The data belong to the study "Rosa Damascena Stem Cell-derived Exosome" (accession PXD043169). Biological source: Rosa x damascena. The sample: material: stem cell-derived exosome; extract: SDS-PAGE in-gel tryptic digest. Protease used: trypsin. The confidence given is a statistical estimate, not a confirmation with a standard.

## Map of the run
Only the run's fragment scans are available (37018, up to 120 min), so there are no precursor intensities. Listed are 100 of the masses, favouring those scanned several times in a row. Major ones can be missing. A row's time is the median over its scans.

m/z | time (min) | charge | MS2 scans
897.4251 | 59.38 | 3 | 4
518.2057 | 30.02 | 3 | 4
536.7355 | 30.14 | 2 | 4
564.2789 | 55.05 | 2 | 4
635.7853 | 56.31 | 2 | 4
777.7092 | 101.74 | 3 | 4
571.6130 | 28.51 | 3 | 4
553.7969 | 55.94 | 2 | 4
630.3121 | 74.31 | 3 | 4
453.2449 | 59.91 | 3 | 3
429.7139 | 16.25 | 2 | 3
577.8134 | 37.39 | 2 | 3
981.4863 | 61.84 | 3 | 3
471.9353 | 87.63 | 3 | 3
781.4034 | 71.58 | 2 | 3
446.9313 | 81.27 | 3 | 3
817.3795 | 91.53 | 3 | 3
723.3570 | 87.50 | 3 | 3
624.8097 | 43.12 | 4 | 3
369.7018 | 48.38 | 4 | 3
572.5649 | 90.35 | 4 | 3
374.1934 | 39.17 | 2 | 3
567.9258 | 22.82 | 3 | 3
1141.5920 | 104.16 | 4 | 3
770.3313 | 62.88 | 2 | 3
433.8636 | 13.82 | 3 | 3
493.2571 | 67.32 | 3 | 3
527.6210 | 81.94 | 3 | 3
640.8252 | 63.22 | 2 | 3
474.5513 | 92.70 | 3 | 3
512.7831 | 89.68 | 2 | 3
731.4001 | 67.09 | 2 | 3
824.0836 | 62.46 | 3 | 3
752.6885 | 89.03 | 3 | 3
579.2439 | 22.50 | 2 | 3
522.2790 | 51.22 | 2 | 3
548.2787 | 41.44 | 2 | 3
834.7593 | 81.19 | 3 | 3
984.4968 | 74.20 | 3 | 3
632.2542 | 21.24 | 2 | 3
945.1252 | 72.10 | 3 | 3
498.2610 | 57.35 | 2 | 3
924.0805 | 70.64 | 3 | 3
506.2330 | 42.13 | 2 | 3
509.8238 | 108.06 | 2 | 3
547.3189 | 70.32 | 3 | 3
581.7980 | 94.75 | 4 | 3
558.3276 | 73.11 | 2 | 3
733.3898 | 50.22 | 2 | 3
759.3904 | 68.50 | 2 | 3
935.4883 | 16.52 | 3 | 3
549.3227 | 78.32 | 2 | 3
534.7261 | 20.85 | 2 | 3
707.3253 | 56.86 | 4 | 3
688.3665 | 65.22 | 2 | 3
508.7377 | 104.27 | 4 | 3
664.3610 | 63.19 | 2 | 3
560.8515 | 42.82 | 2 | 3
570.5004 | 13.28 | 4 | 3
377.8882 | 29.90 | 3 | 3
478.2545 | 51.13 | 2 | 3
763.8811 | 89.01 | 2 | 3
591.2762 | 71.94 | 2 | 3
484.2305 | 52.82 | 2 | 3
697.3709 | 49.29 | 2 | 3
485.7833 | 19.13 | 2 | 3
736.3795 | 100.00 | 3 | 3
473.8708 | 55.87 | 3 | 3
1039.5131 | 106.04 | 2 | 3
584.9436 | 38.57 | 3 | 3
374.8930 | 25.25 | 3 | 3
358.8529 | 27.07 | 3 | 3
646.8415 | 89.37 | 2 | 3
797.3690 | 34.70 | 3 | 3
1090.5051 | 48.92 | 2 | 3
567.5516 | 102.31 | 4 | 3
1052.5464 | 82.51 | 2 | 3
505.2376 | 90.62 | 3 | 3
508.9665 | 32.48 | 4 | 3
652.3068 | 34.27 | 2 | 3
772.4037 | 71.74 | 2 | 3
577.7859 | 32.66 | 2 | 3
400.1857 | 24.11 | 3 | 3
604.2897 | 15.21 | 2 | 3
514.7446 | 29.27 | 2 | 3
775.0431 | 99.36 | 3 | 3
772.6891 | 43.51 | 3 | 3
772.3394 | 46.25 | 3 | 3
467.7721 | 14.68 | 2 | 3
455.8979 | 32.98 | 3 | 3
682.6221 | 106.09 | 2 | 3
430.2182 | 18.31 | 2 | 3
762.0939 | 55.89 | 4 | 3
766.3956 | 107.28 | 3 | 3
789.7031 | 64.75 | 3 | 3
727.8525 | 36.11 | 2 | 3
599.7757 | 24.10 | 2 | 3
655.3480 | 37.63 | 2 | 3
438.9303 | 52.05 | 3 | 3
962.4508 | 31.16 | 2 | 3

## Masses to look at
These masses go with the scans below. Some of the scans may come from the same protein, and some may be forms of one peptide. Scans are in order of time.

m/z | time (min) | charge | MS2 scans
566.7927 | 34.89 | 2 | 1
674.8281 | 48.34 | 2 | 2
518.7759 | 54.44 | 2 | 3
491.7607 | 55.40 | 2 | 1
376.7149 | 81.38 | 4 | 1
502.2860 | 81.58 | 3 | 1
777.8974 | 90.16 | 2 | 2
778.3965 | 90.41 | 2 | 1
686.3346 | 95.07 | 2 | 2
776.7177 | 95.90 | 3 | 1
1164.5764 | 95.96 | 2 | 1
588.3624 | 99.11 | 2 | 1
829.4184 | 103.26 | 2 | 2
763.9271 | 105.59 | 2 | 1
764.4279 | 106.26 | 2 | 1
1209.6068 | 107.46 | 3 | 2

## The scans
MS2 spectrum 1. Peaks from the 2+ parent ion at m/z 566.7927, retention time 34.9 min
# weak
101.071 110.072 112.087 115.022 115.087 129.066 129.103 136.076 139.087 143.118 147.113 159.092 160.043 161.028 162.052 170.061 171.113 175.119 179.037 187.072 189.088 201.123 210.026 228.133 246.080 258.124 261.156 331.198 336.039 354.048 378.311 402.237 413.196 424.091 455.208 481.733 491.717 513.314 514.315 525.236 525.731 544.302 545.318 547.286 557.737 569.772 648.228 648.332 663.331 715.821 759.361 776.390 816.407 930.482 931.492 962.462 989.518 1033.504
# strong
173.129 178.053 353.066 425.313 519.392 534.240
Marked peaks:
y1	147.113
y2	261.156
y5	547.286
y6	648.332
y7	776.390
y8	962.462
y8(2+)	481.733
y9	1033.504
b2	171.113
y1-H2O	129.103
y7-NH3	759.361
a2	143.118
imm(Q)	101.071
imm(W)	159.092
ID: VAWQTNTANK
Estimated probability: 90%
Protein: Putative bulb-type lectin domain-containing protein (RchiOBHm_Chr5g0031081, A0A2P6QA46, Rosa chinensis)

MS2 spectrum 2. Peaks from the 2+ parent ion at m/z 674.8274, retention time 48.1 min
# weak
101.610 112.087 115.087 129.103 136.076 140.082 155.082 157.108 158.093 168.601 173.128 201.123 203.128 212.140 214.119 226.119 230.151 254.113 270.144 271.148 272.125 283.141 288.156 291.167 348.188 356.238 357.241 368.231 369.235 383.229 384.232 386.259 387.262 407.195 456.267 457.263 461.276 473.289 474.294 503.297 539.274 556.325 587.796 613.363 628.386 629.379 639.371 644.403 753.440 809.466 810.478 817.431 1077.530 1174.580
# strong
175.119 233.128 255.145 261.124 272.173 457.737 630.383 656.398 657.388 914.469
Marked peaks:
y1	175.119
y4	503.297
y8	914.469
y8(2+)	457.737
y9	1077.530
y9(2+)	539.274
y10	1174.580
y10(2+)	587.796
b3	272.125
y1-H2O	157.108
y1-NH3	158.093
b3-H2O	254.113
PGQ internal	283.141
imm(R-NH3)	112.087
imm(Y)	136.076
ID: SSPYPGQESLQR
Estimated probability: 99%
Protein: Purple acid phosphatase (RchiOBHm_Chr7g0190251, A0A2P6P4Y8, Rosa chinensis)

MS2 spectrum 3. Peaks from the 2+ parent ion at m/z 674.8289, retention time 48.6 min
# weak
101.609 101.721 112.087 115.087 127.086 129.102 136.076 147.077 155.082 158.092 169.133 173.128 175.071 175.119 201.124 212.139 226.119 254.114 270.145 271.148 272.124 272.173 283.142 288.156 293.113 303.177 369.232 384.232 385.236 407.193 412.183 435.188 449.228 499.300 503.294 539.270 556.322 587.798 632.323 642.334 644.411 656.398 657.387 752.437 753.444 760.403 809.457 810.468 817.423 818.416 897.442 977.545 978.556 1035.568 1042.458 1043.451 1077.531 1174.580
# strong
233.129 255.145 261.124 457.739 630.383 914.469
The same precursor as scan 2. Recurring here: scan 2's y1, y4, y8, y8(2+), y9, y9(2+), y10 and y10(2+).
Marked peaks:
y1	175.119
y2	303.177
y4	503.294
y6	760.403
y7	817.423
y8	914.469
y8(2+)	457.739
y9	1077.531
y9(2+)	539.270
y10	1174.580
y10(2+)	587.798
b2	175.071
b3	272.124
b4	435.188
y1-NH3	158.092
y8-NH3	897.442
y8-NH3(2+)	449.228
b3-H2O	254.114
a2	147.077
a4	407.193
PG-CO internal	127.086
PG internal	155.082
SL-CO internal	173.128
SL internal	201.124
PY-CO internal	233.129
PY internal	261.124
PGQ internal	283.142
PGQE internal	412.183
imm(R-NH3)	112.087
imm(Y)	136.076
ID: SSPYPGQESLQR
Estimated probability: 99%
Protein: Purple acid phosphatase (RchiOBHm_Chr7g0190251, A0A2P6P4Y8, Rosa chinensis)

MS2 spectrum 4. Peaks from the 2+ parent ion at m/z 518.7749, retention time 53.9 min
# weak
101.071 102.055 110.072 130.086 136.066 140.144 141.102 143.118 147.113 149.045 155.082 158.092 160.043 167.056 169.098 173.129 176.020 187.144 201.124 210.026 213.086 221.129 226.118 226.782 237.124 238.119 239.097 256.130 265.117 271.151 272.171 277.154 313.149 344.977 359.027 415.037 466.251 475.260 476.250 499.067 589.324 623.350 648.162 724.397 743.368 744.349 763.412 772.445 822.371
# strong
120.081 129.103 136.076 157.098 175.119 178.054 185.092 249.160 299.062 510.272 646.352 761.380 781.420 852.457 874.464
Marked peaks:
y1	175.119
y4	510.272
y5	623.350
y6	724.397
y7	781.420
y8	852.457
y9(2+)	475.260
b2	185.092
b3	256.130
b4	313.149
y1-NH3	158.092
y7-H2O	763.412
y9-H2O(2+)	466.251
b3-H2O	238.119
a2	157.098
PAG internal	226.118
imm(F)	120.081
ID: SPAGTLTFSR
Estimated probability: 99%
Protein: Purple acid phosphatase (RchiOBHm_Chr7g0190251, A0A2P6P4Y8, Rosa chinensis)
Further peaks fit a co-eluting peptide: YLDGLTAER [z=2] - b2 277.154, y4 476.250, y6 646.352, y7 761.380, y8 874.464

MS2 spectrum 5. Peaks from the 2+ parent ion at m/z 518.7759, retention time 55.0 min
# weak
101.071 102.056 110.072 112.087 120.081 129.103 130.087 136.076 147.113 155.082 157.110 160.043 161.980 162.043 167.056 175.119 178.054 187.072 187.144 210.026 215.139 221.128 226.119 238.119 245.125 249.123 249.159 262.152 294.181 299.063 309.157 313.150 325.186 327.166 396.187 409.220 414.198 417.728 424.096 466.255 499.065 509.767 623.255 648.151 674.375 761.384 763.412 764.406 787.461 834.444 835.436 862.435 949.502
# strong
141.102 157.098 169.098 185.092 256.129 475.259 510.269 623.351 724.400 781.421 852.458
The same precursor as scan 4. The peaks in common include that scan's b4, y1, y4, y5, y6, y7, y8 and y9(2+).
Marked peaks:
y1	175.119
y2	262.152
y3	409.220
y4	510.269
y5	623.351
y6	724.400
y7	781.421
y8	852.458
y9	949.502
y9(2+)	475.259
b2	185.092
b3	256.129
b4	313.150
b5	414.198
b9	862.435
y2-NH3	245.125
y7-H2O	763.412
y8-H2O	834.444
y8-NH3	835.436
y8-H2O(2+)	417.728
y9-H2O(2+)	466.255
b3-H2O	238.119
b5-H2O	396.187
a2	157.098
parent-H2O(2+)	509.767
PA-CO internal	141.102
PA internal	169.098
TL-CO internal	187.144
TL internal	215.139
TF-CO internal	221.128
PAG internal	226.119
TF internal	249.123
PAGT internal	327.166
imm(R-NH3)	112.087
imm(F)	120.081
ID: SPAGTLTFSR
Estimated probability: 99%
Protein: Purple acid phosphatase (RchiOBHm_Chr7g0190251, A0A2P6P4Y8, Rosa chinensis)

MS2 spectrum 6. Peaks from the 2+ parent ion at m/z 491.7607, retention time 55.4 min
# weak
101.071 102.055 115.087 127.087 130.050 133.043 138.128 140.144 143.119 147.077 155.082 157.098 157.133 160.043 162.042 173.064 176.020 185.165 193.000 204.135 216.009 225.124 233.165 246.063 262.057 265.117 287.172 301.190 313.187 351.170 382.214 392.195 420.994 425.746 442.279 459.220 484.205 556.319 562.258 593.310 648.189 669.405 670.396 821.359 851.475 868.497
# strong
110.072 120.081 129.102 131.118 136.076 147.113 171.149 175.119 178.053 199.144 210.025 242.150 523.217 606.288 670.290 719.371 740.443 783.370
Marked peaks:
y1	147.113
y2	204.135
y3	351.170
y5	523.217
y6	670.290
y7	783.370
b2	199.144
y1-H2O	129.102
y3-CH4SO	287.172
y5-CH4SO	459.220
y6-CH4SO	606.288
y7-CH4SO	719.371
a2	171.149
imm(F)	120.081
ID: VVIFGDM(ox)GK isolated at M+1
Estimated probability: 99%
Protein: a variant or close relative of Purple acid phosphatase (RchiOBHm_Chr7g0190251, A0A2P6P4Y8, Rosa chinensis)

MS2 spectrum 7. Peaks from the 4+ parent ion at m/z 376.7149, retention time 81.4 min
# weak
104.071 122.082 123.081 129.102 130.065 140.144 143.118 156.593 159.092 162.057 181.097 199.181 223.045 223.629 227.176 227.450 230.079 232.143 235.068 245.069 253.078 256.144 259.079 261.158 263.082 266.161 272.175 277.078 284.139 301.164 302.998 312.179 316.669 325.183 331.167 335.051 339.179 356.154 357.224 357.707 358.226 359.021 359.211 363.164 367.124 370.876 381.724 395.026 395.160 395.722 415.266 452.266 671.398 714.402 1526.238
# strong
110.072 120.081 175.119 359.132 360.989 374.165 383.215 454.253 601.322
Marked peaks:
y1	175.119
y2	312.179
y2(2+)	156.593
y3	383.215
y4	454.253
y5	601.322
y5(2+)	301.164
y6	714.402
y6(2+)	357.707
y9(3+)	370.876
b2	266.161
b5(2+)	339.179
b6(2+)	395.722
b7(2+)	452.266
LI-CO internal	199.181
LI internal	227.176
PW-CO internal	256.144
IF internal	261.158
PW internal	284.139
imm(H)	110.072
imm(F)	120.081
imm(W)	159.092
ID: HKQPWLIFAAHR
Estimated probability: 99%
Protein: Purple acid phosphatase (RchiOBHm_Chr7g0190251, A0A2P6P4Y8, Rosa chinensis)

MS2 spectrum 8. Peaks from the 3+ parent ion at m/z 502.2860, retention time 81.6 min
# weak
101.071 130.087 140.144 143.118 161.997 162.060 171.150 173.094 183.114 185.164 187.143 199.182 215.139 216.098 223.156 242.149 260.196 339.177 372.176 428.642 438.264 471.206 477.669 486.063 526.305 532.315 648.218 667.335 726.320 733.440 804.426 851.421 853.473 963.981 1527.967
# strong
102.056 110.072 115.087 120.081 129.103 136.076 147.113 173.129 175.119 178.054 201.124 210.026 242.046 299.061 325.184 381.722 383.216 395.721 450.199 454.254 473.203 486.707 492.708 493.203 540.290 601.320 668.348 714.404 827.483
Marked peaks:
y1	175.119
y3	383.216
y4	454.254
y5	601.320
y6	714.404
y7	827.483
b5(2+)	339.177
b6(2+)	395.721
KQPW internal	540.290
imm(Q)	101.071
imm(H)	110.072
imm(F)	120.081
ID: HKQPWLIFAAHR isolated at M+1
Estimated probability: 99%
Protein: Purple acid phosphatase (RchiOBHm_Chr7g0190251, A0A2P6P4Y8, Rosa chinensis)

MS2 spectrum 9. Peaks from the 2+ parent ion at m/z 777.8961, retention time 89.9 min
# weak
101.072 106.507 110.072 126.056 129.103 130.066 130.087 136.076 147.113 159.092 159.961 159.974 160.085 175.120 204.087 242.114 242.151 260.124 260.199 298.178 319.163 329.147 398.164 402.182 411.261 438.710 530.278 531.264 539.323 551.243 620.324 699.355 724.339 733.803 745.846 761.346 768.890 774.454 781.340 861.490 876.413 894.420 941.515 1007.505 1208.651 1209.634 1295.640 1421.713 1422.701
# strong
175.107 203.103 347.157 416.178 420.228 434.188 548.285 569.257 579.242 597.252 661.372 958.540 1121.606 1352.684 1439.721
Marked peaks:
y1	147.113
y9	1121.606
b3	260.124
b4	347.157
b5	434.188
y1-H2O	129.103
y1-NH3	130.087
b3-H2O	242.114
b4-H2O	329.147
b5-H2O	416.178
a4	319.163
parent-H2O(2+)	768.890
imm(Q)	101.072
ID: TGTSSVPQIFFNEK
Estimated probability: 45%
Other contenders: TTGSSVPQIFFNEK (20%); something else (35%)
Protein: Putative winged helix-turn-helix DNA-binding domain, thioredoxin-like protein (RchiOBHm_Chr4g0446191, A0A2P6R4K3, Rosa chinensis), if the peptide is right

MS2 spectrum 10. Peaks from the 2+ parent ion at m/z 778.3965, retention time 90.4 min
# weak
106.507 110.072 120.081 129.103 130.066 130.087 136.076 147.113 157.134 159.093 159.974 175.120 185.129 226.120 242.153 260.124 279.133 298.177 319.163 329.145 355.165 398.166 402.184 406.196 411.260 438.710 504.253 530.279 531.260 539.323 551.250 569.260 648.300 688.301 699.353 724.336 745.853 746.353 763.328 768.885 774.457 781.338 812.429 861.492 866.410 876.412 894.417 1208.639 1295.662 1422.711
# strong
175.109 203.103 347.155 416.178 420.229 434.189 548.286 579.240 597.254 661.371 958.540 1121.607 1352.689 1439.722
Marked peaks:
y1	147.113
y9	1121.607
y10	1208.639
y11	1295.662
b3	260.124
b4	347.155
b5	434.189
y1-H2O	129.103
y1-NH3	130.087
b4-H2O	329.145
b5-H2O	416.178
a4	319.163
a5	406.196
parent-H2O(2+)	768.885
imm(F)	120.081
ID: TGTSSVPQIFFNEK isolated at M+1
Estimated probability: 60%
Other contenders: TTGSSVPQIFFNEK isolated at M+1 (10%); something else (30%)
Protein: Putative winged helix-turn-helix DNA-binding domain, thioredoxin-like protein (RchiOBHm_Chr4g0446191, A0A2P6R4K3, Rosa chinensis), if the peptide is right

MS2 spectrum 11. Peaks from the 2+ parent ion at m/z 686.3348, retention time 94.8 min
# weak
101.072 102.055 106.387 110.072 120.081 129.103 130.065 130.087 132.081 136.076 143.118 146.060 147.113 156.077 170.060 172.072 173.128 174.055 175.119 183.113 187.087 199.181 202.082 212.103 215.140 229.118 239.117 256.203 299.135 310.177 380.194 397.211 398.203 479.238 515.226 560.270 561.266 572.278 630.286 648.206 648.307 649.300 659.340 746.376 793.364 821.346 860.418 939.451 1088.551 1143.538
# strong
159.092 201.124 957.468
Marked peaks:
y1	147.113
y2	310.177
y3	397.211
y4	560.270
y5	659.340
y6	746.376
y7	860.418
y8	957.468
y8(2+)	479.238
y9	1143.538
y9(2+)	572.278
b2	229.118
y1-H2O	129.103
y1-NH3	130.087
y8-H2O	939.451
a2	201.124
NS internal	202.082
PN internal	212.103
PNS internal	299.135
PNSV internal	398.203
PNSVY internal	561.266
imm(Y)	136.076
imm(W)	159.092
ID: DLWPNSVYSYK
Estimated probability: 99%
Protein: Purple acid phosphatase (RchiOBHm_Chr7g0190251, A0A2P6P4Y8, Rosa chinensis)

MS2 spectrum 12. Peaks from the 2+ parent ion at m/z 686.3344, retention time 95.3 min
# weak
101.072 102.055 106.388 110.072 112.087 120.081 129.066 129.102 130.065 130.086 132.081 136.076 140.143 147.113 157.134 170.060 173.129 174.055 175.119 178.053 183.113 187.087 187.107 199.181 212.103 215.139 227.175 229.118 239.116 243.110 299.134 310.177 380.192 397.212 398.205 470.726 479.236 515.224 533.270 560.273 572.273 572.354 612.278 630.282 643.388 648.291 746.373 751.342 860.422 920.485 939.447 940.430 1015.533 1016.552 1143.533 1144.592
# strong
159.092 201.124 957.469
The same precursor as scan 11. Shared peaks include scan 11's y3, y4, y6, y7, y8, y8(2+), y9 and y9(2+).
Marked peaks:
y1	147.113
y2	310.177
y3	397.212
y4	560.273
y6	746.373
y7	860.422
y8	957.469
y8(2+)	479.236
y9	1143.533
y9(2+)	572.273
b2	229.118
y1-H2O	129.102
y1-NH3	130.086
y8-H2O	939.447
y8-NH3	940.430
y8-NH3(2+)	470.726
a2	201.124
SV internal	187.107
PN internal	212.103
PNS internal	299.134
PNSV internal	398.205
imm(Y)	136.076
imm(W)	159.092
ID: DLWPNSVYSYK
Estimated probability: 99%
Protein: Purple acid phosphatase (RchiOBHm_Chr7g0190251, A0A2P6P4Y8, Rosa chinensis)

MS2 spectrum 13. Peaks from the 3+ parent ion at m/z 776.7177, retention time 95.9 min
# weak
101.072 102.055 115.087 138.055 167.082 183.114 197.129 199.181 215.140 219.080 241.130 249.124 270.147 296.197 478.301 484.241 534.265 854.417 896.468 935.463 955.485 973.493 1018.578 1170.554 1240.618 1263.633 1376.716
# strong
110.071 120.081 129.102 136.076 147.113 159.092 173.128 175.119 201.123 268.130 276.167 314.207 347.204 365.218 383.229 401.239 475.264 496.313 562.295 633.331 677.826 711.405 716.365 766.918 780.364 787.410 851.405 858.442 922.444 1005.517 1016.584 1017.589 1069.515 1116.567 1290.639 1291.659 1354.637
Marked peaks:
y1	175.119
y2	276.167
y3	347.204
y4	475.264
y5	562.295
y6	633.331
y7	780.364
y8	851.405
y9	922.444
y10	1069.515
y11	1170.554
y13	1354.637
y13(2+)	677.826
b2	201.123
b3	314.207
b4	401.239
b11	973.493
y7-CH4SO	716.365
y8-CH4SO	787.410
y9-CH4SO	858.442
y10-CH4SO	1005.517
y13-CH4SO	1290.639
b2-H2O	183.114
b3-H2O	296.197
b4-H2O	383.229
b5-H2O	496.313
b11-H2O	955.485
b14-H2O	1240.618
a2	173.128
AM(ox) internal	219.080
TF internal	249.124
imm(Q)	101.072
imm(F)	120.081
ID: SLLSIGGGNSSPSTFAAM(ox)ASQATR isolated at M+1
Estimated probability: 99%
Protein: Putative glycoside hydrolase family 18, catalytic domain, glycoside hydrolase, catalytic (RchiOBHm_Chr2g0086161, A0A2P6RIB0, Rosa chinensis)

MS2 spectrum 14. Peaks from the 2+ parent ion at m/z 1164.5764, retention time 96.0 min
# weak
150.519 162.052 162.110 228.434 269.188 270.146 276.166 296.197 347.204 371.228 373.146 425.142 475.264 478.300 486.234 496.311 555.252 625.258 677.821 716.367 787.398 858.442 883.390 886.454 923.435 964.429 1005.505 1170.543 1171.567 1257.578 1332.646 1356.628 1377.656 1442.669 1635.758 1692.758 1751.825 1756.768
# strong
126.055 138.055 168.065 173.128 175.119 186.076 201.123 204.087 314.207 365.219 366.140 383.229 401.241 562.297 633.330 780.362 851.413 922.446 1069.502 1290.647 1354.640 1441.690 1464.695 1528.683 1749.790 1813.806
Marked peaks:
y1	175.119
y2	276.166
y3	347.204
y4	475.264
y5	562.297
y6	633.330
y7	780.362
y8	851.413
y9	922.446
y10	1069.502
y11	1170.543
y12	1257.578
y13	1354.640
y13(2+)	677.821
y14	1441.690
y15	1528.683
y18	1756.768
y19	1813.806
b2	201.123
b3	314.207
b4	401.241
b10	886.454
y7-CH4SO	716.367
y9-CH4SO	858.442
y10-CH4SO	1005.505
y13-CH4SO	1290.647
b3-H2O	296.197
b4-H2O	383.229
b5-H2O	496.311
a2	173.128
LSIG internal	371.228
ID: SLLSIGGGNSSPSTFAAM(ox)ASQATR isolated at M+1
Estimated probability: 99%
Protein: Putative glycoside hydrolase family 18, catalytic domain, glycoside hydrolase, catalytic (RchiOBHm_Chr2g0086161, A0A2P6RIB0, Rosa chinensis)

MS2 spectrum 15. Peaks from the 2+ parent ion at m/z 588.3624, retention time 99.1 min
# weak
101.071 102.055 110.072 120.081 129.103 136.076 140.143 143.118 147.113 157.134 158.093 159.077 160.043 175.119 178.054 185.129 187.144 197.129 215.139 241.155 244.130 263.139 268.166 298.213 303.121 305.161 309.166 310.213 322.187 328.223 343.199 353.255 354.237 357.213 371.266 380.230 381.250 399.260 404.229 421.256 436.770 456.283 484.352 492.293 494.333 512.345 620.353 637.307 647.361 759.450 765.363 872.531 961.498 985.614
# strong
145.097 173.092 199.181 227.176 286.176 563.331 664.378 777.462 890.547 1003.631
Marked peaks:
y1	175.119
y2	322.187
y3	421.256
y4	492.293
y5	563.331
y6	664.378
y7	777.462
y8	890.547
y9	1003.631
b2	173.092
b3	286.176
b4	399.260
b5	512.345
y1-NH3	158.093
y2-NH3	305.161
y3-NH3	404.229
y7-H2O	759.450
y7-H2O(2+)	380.230
y8-H2O	872.531
y8-H2O(2+)	436.770
y9-H2O	985.614
b3-H2O	268.166
b4-H2O	381.250
b5-H2O	494.333
a2	145.097
a4	371.266
a5	484.352
AL-CO internal	157.134
AL internal	185.129
LT-CO internal	187.144
LT-H2O internal	197.129
LL-CO internal	199.181
LT internal	215.139
LL internal	227.176
TAA internal	244.130
ALL internal	298.213
LLT-H2O internal	310.213
LLT internal	328.223
TAAV internal	343.199
LTAA internal	357.213
imm(F)	120.081
ID: TALLLTAAVFR
Estimated probability: 99%
Protein: Putative glycoside hydrolase family 18, catalytic domain, glycoside hydrolase, catalytic (RchiOBHm_Chr2g0086161, A0A2P6RIB0, Rosa chinensis)

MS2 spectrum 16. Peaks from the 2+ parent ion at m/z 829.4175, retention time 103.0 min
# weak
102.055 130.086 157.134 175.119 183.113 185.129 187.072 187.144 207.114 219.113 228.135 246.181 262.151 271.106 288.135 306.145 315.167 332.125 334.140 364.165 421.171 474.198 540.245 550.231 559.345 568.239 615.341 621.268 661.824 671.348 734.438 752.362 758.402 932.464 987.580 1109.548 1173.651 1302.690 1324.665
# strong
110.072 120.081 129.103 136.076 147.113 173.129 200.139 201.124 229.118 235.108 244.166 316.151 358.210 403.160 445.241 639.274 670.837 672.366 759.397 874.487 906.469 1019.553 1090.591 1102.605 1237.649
Marked peaks:
y1	147.113
y2	244.166
y3	358.210
y4	445.241
y6	615.341
y7	672.366
y8	759.397
y9	906.469
y10	1019.553
y11	1090.591
y12	1237.649
b2	187.072
b3	334.140
b4	421.171
b5	568.239
b6	639.274
b7	752.362
y1-H2O	129.103
y1-NH3	130.086
b4-H2O	403.160
b5-H2O	550.231
b6-H2O	621.268
a3	306.145
a5	540.245
AL-CO internal	157.134
LS-CO internal	173.129
LS-H2O internal	183.113
AL internal	185.129
LS internal	201.124
FS-CO internal	207.114
FA internal	219.113
GGL internal	228.135
FS internal	235.108
LSN internal	315.167
imm(F)	120.081
ID: ADFSFALFSGGLSNPK
Estimated probability: 99%
Protein: Purple acid phosphatase (RchiOBHm_Chr7g0190251, A0A2P6P4Y8, Rosa chinensis)

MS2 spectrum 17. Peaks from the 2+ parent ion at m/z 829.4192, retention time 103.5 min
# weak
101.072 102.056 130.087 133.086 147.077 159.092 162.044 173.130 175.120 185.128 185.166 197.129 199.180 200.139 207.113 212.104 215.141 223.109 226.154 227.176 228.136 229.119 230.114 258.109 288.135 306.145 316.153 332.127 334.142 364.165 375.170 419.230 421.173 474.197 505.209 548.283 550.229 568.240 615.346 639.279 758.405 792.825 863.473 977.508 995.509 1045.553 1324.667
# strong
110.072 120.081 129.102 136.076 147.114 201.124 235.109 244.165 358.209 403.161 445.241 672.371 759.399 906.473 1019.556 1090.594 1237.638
The same precursor as scan 16. The peaks in common include scan 16's y3, y4, y6, y7, y8, y9, y10 and y11.
Marked peaks:
y1	147.114
y2	244.165
y3	358.209
y4	445.241
y6	615.346
y7	672.371
y8	759.399
y9	906.473
y10	1019.556
y11	1090.594
b3	334.142
b4	421.173
b5	568.240
b6	639.279
y1-H2O	129.102
y1-NH3	130.087
y2-H2O	226.154
b4-H2O	403.161
b5-H2O	550.229
a3	306.145
LS-CO internal	173.130
AL internal	185.128
LS internal	201.124
FS-CO internal	207.113
NP internal	212.104
GGL internal	228.136
FS internal	235.109
SFAL internal	419.230
imm(F)	120.081
ID: ADFSFALFSGGLSNPK
Estimated probability: 99%
Protein: Purple acid phosphatase (RchiOBHm_Chr7g0190251, A0A2P6P4Y8, Rosa chinensis)

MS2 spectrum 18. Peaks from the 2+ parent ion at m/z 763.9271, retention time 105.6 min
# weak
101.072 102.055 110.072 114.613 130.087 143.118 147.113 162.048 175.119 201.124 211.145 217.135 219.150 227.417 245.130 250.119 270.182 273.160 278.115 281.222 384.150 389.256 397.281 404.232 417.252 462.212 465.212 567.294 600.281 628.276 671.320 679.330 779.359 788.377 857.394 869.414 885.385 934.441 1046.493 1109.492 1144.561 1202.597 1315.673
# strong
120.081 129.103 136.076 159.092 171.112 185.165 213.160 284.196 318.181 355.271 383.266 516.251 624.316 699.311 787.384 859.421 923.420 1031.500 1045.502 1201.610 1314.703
Marked peaks:
y1	147.113
y3	404.232
y4	567.294
y5	624.316
y6	787.384
y7	934.441
y8	1031.500
y8(2+)	516.251
y10	1201.610
y11	1314.703
b2	213.160
b4	383.266
y1-H2O	129.103
y1-NH3	130.087
a2	185.165
a4	355.271
IG-CO internal	143.118
IG internal	171.112
LP internal	211.145
PF-CO internal	217.135
PF internal	245.130
VIG internal	270.182
IGL internal	284.196
PFYG internal	465.212
PFYGY internal	628.276
PFYGYA internal	699.311
imm(F)	120.081
imm(Y)	136.076
imm(W)	159.092
ID: IVIGLPFYGYAWK
Estimated probability: 99%
Protein: Putative glycoside hydrolase family 18, catalytic domain, glycoside hydrolase, catalytic (RchiOBHm_Chr2g0086161, A0A2P6RIB0, Rosa chinensis)

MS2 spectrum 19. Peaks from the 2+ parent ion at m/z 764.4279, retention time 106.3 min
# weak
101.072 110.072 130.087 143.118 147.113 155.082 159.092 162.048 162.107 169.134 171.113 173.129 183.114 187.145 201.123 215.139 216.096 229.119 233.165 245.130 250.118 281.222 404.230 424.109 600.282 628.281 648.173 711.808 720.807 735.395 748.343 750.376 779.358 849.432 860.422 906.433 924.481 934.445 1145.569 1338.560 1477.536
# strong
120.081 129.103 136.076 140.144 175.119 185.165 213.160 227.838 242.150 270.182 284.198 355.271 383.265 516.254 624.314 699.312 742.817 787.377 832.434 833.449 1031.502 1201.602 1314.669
Marked peaks:
y1	147.113
y3	404.230
y5	624.314
y6	787.377
y7	934.445
y8	1031.502
y8(2+)	516.254
y10	1201.602
b2	213.160
b4	383.265
y1-H2O	129.103
y1-NH3	130.087
a2	185.165
a4	355.271
IG-CO internal	143.118
IG internal	171.113
PF internal	245.130
VIG internal	270.182
IGL internal	284.198
PFYGY internal	628.281
PFYGYA internal	699.312
imm(F)	120.081
imm(Y)	136.076
imm(W)	159.092
ID: IVIGLPFYGYAWK isolated at M+1
Estimated probability: 99%
Protein: Putative glycoside hydrolase family 18, catalytic domain, glycoside hydrolase, catalytic (RchiOBHm_Chr2g0086161, A0A2P6RIB0, Rosa chinensis)

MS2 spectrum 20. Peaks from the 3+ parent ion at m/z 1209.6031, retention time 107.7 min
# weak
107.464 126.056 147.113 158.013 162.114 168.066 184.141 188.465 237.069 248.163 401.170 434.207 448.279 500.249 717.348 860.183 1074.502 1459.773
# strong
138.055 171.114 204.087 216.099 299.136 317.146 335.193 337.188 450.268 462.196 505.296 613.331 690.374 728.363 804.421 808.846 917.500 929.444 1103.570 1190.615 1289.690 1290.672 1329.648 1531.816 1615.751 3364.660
Marked peaks:
y1	147.113
y2	248.163
y3	335.193
y4	448.279
y5	505.296
y7	690.374
y8	804.421
y9	917.500
y10	1103.570
y11	1190.615
y12	1289.690
y14	1459.773
b2	216.099
b3	317.146
b3-H2O	299.136
b4-H2O	462.196
GI internal	171.114
PPAA internal	337.188
PPAAL internal	450.268
PPAALY internal	613.331
ID: TNTYPPAALYN(deam)GGSSSLINGDAGIVSWINNAGISTK isolated at M+2
Estimated probability: 45%
Other contenders: TNTYPPAALYNGGSSSLIN(deam)GDAGIVSWINNAGISTK isolated at M+2 (40%)
Protein: Putative glycoside hydrolase family 18, catalytic domain, glycoside hydrolase, catalytic (RchiOBHm_Chr2g0086161, A0A2P6RIB0, Rosa chinensis)

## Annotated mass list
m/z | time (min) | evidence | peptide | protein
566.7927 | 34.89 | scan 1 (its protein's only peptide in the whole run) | VAWQTNTANK | Putative bulb-type lectin domain-containing protein (A0A2P6QA46) (rests on one peptide)
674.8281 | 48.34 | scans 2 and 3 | SSPYPGQESLQR | Purple acid phosphatase (A0A2P6P4Y8)
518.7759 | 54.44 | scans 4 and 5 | SPAGTLTFSR | Purple acid phosphatase (A0A2P6P4Y8)
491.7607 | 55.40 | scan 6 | VVIFGDM(ox)GK isolated at M+1 | a variant or close relative of Purple acid phosphatase (A0A2P6P4Y8)
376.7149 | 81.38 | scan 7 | HKQPWLIFAAHR | Purple acid phosphatase (A0A2P6P4Y8)
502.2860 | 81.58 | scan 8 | HKQPWLIFAAHR isolated at M+1 | Purple acid phosphatase (A0A2P6P4Y8)
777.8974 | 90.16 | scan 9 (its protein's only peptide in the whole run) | TGTSSVPQIFFNEK (only a guess) | Putative winged helix-turn-helix DNA-binding domain, thioredoxin-like protein (A0A2P6R4K3), if the peptide is right (rests on one peptide)
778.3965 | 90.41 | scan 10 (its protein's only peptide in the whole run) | TGTSSVPQIFFNEK isolated at M+1 (uncertain) | Putative winged helix-turn-helix DNA-binding domain, thioredoxin-like protein (A0A2P6R4K3), if the peptide is right (rests on one peptide)
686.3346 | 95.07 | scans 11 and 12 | DLWPNSVYSYK | Purple acid phosphatase (A0A2P6P4Y8)
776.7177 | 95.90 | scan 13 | SLLSIGGGNSSPSTFAAM(ox)ASQATR isolated at M+1 | Putative glycoside hydrolase family 18, catalytic domain, glycoside hydrolase, catalytic (A0A2P6RIB0)
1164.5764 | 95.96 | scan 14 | SLLSIGGGNSSPSTFAAM(ox)ASQATR isolated at M+1 | Putative glycoside hydrolase family 18, catalytic domain, glycoside hydrolase, catalytic (A0A2P6RIB0)
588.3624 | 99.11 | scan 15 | TALLLTAAVFR | Putative glycoside hydrolase family 18, catalytic domain, glycoside hydrolase, catalytic (A0A2P6RIB0)
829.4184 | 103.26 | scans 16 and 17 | ADFSFALFSGGLSNPK | Purple acid phosphatase (A0A2P6P4Y8)
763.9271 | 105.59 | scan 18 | IVIGLPFYGYAWK | Putative glycoside hydrolase family 18, catalytic domain, glycoside hydrolase, catalytic (A0A2P6RIB0)
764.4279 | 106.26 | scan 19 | IVIGLPFYGYAWK isolated at M+1 | Putative glycoside hydrolase family 18, catalytic domain, glycoside hydrolase, catalytic (A0A2P6RIB0)
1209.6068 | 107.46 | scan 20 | TNTYPPAALYN(deam)GGSSSLINGDAGIVSWINNAGISTK isolated at M+2 (uncertain) | Putative glycoside hydrolase family 18, catalytic domain, glycoside hydrolase, catalytic (A0A2P6RIB0)

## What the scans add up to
- Scans 2, 3, 4, 5, 6, 7, 8, 11, 12, 16 and 17: 6 peptides of Purple acid phosphatase (RchiOBHm_Chr7g0190251, A0A2P6P4Y8, Rosa chinensis) or of its close relatives.
- Scans 13, 14, 15, 18, 19 and 20: 4 peptides of Putative glycoside hydrolase family 18, catalytic domain, glycoside hydrolase, catalytic (RchiOBHm_Chr2g0086161, A0A2P6RIB0, Rosa chinensis). These scans cover residues 95-118, 175-185, 223-258 and 260-272 of its 375 residues.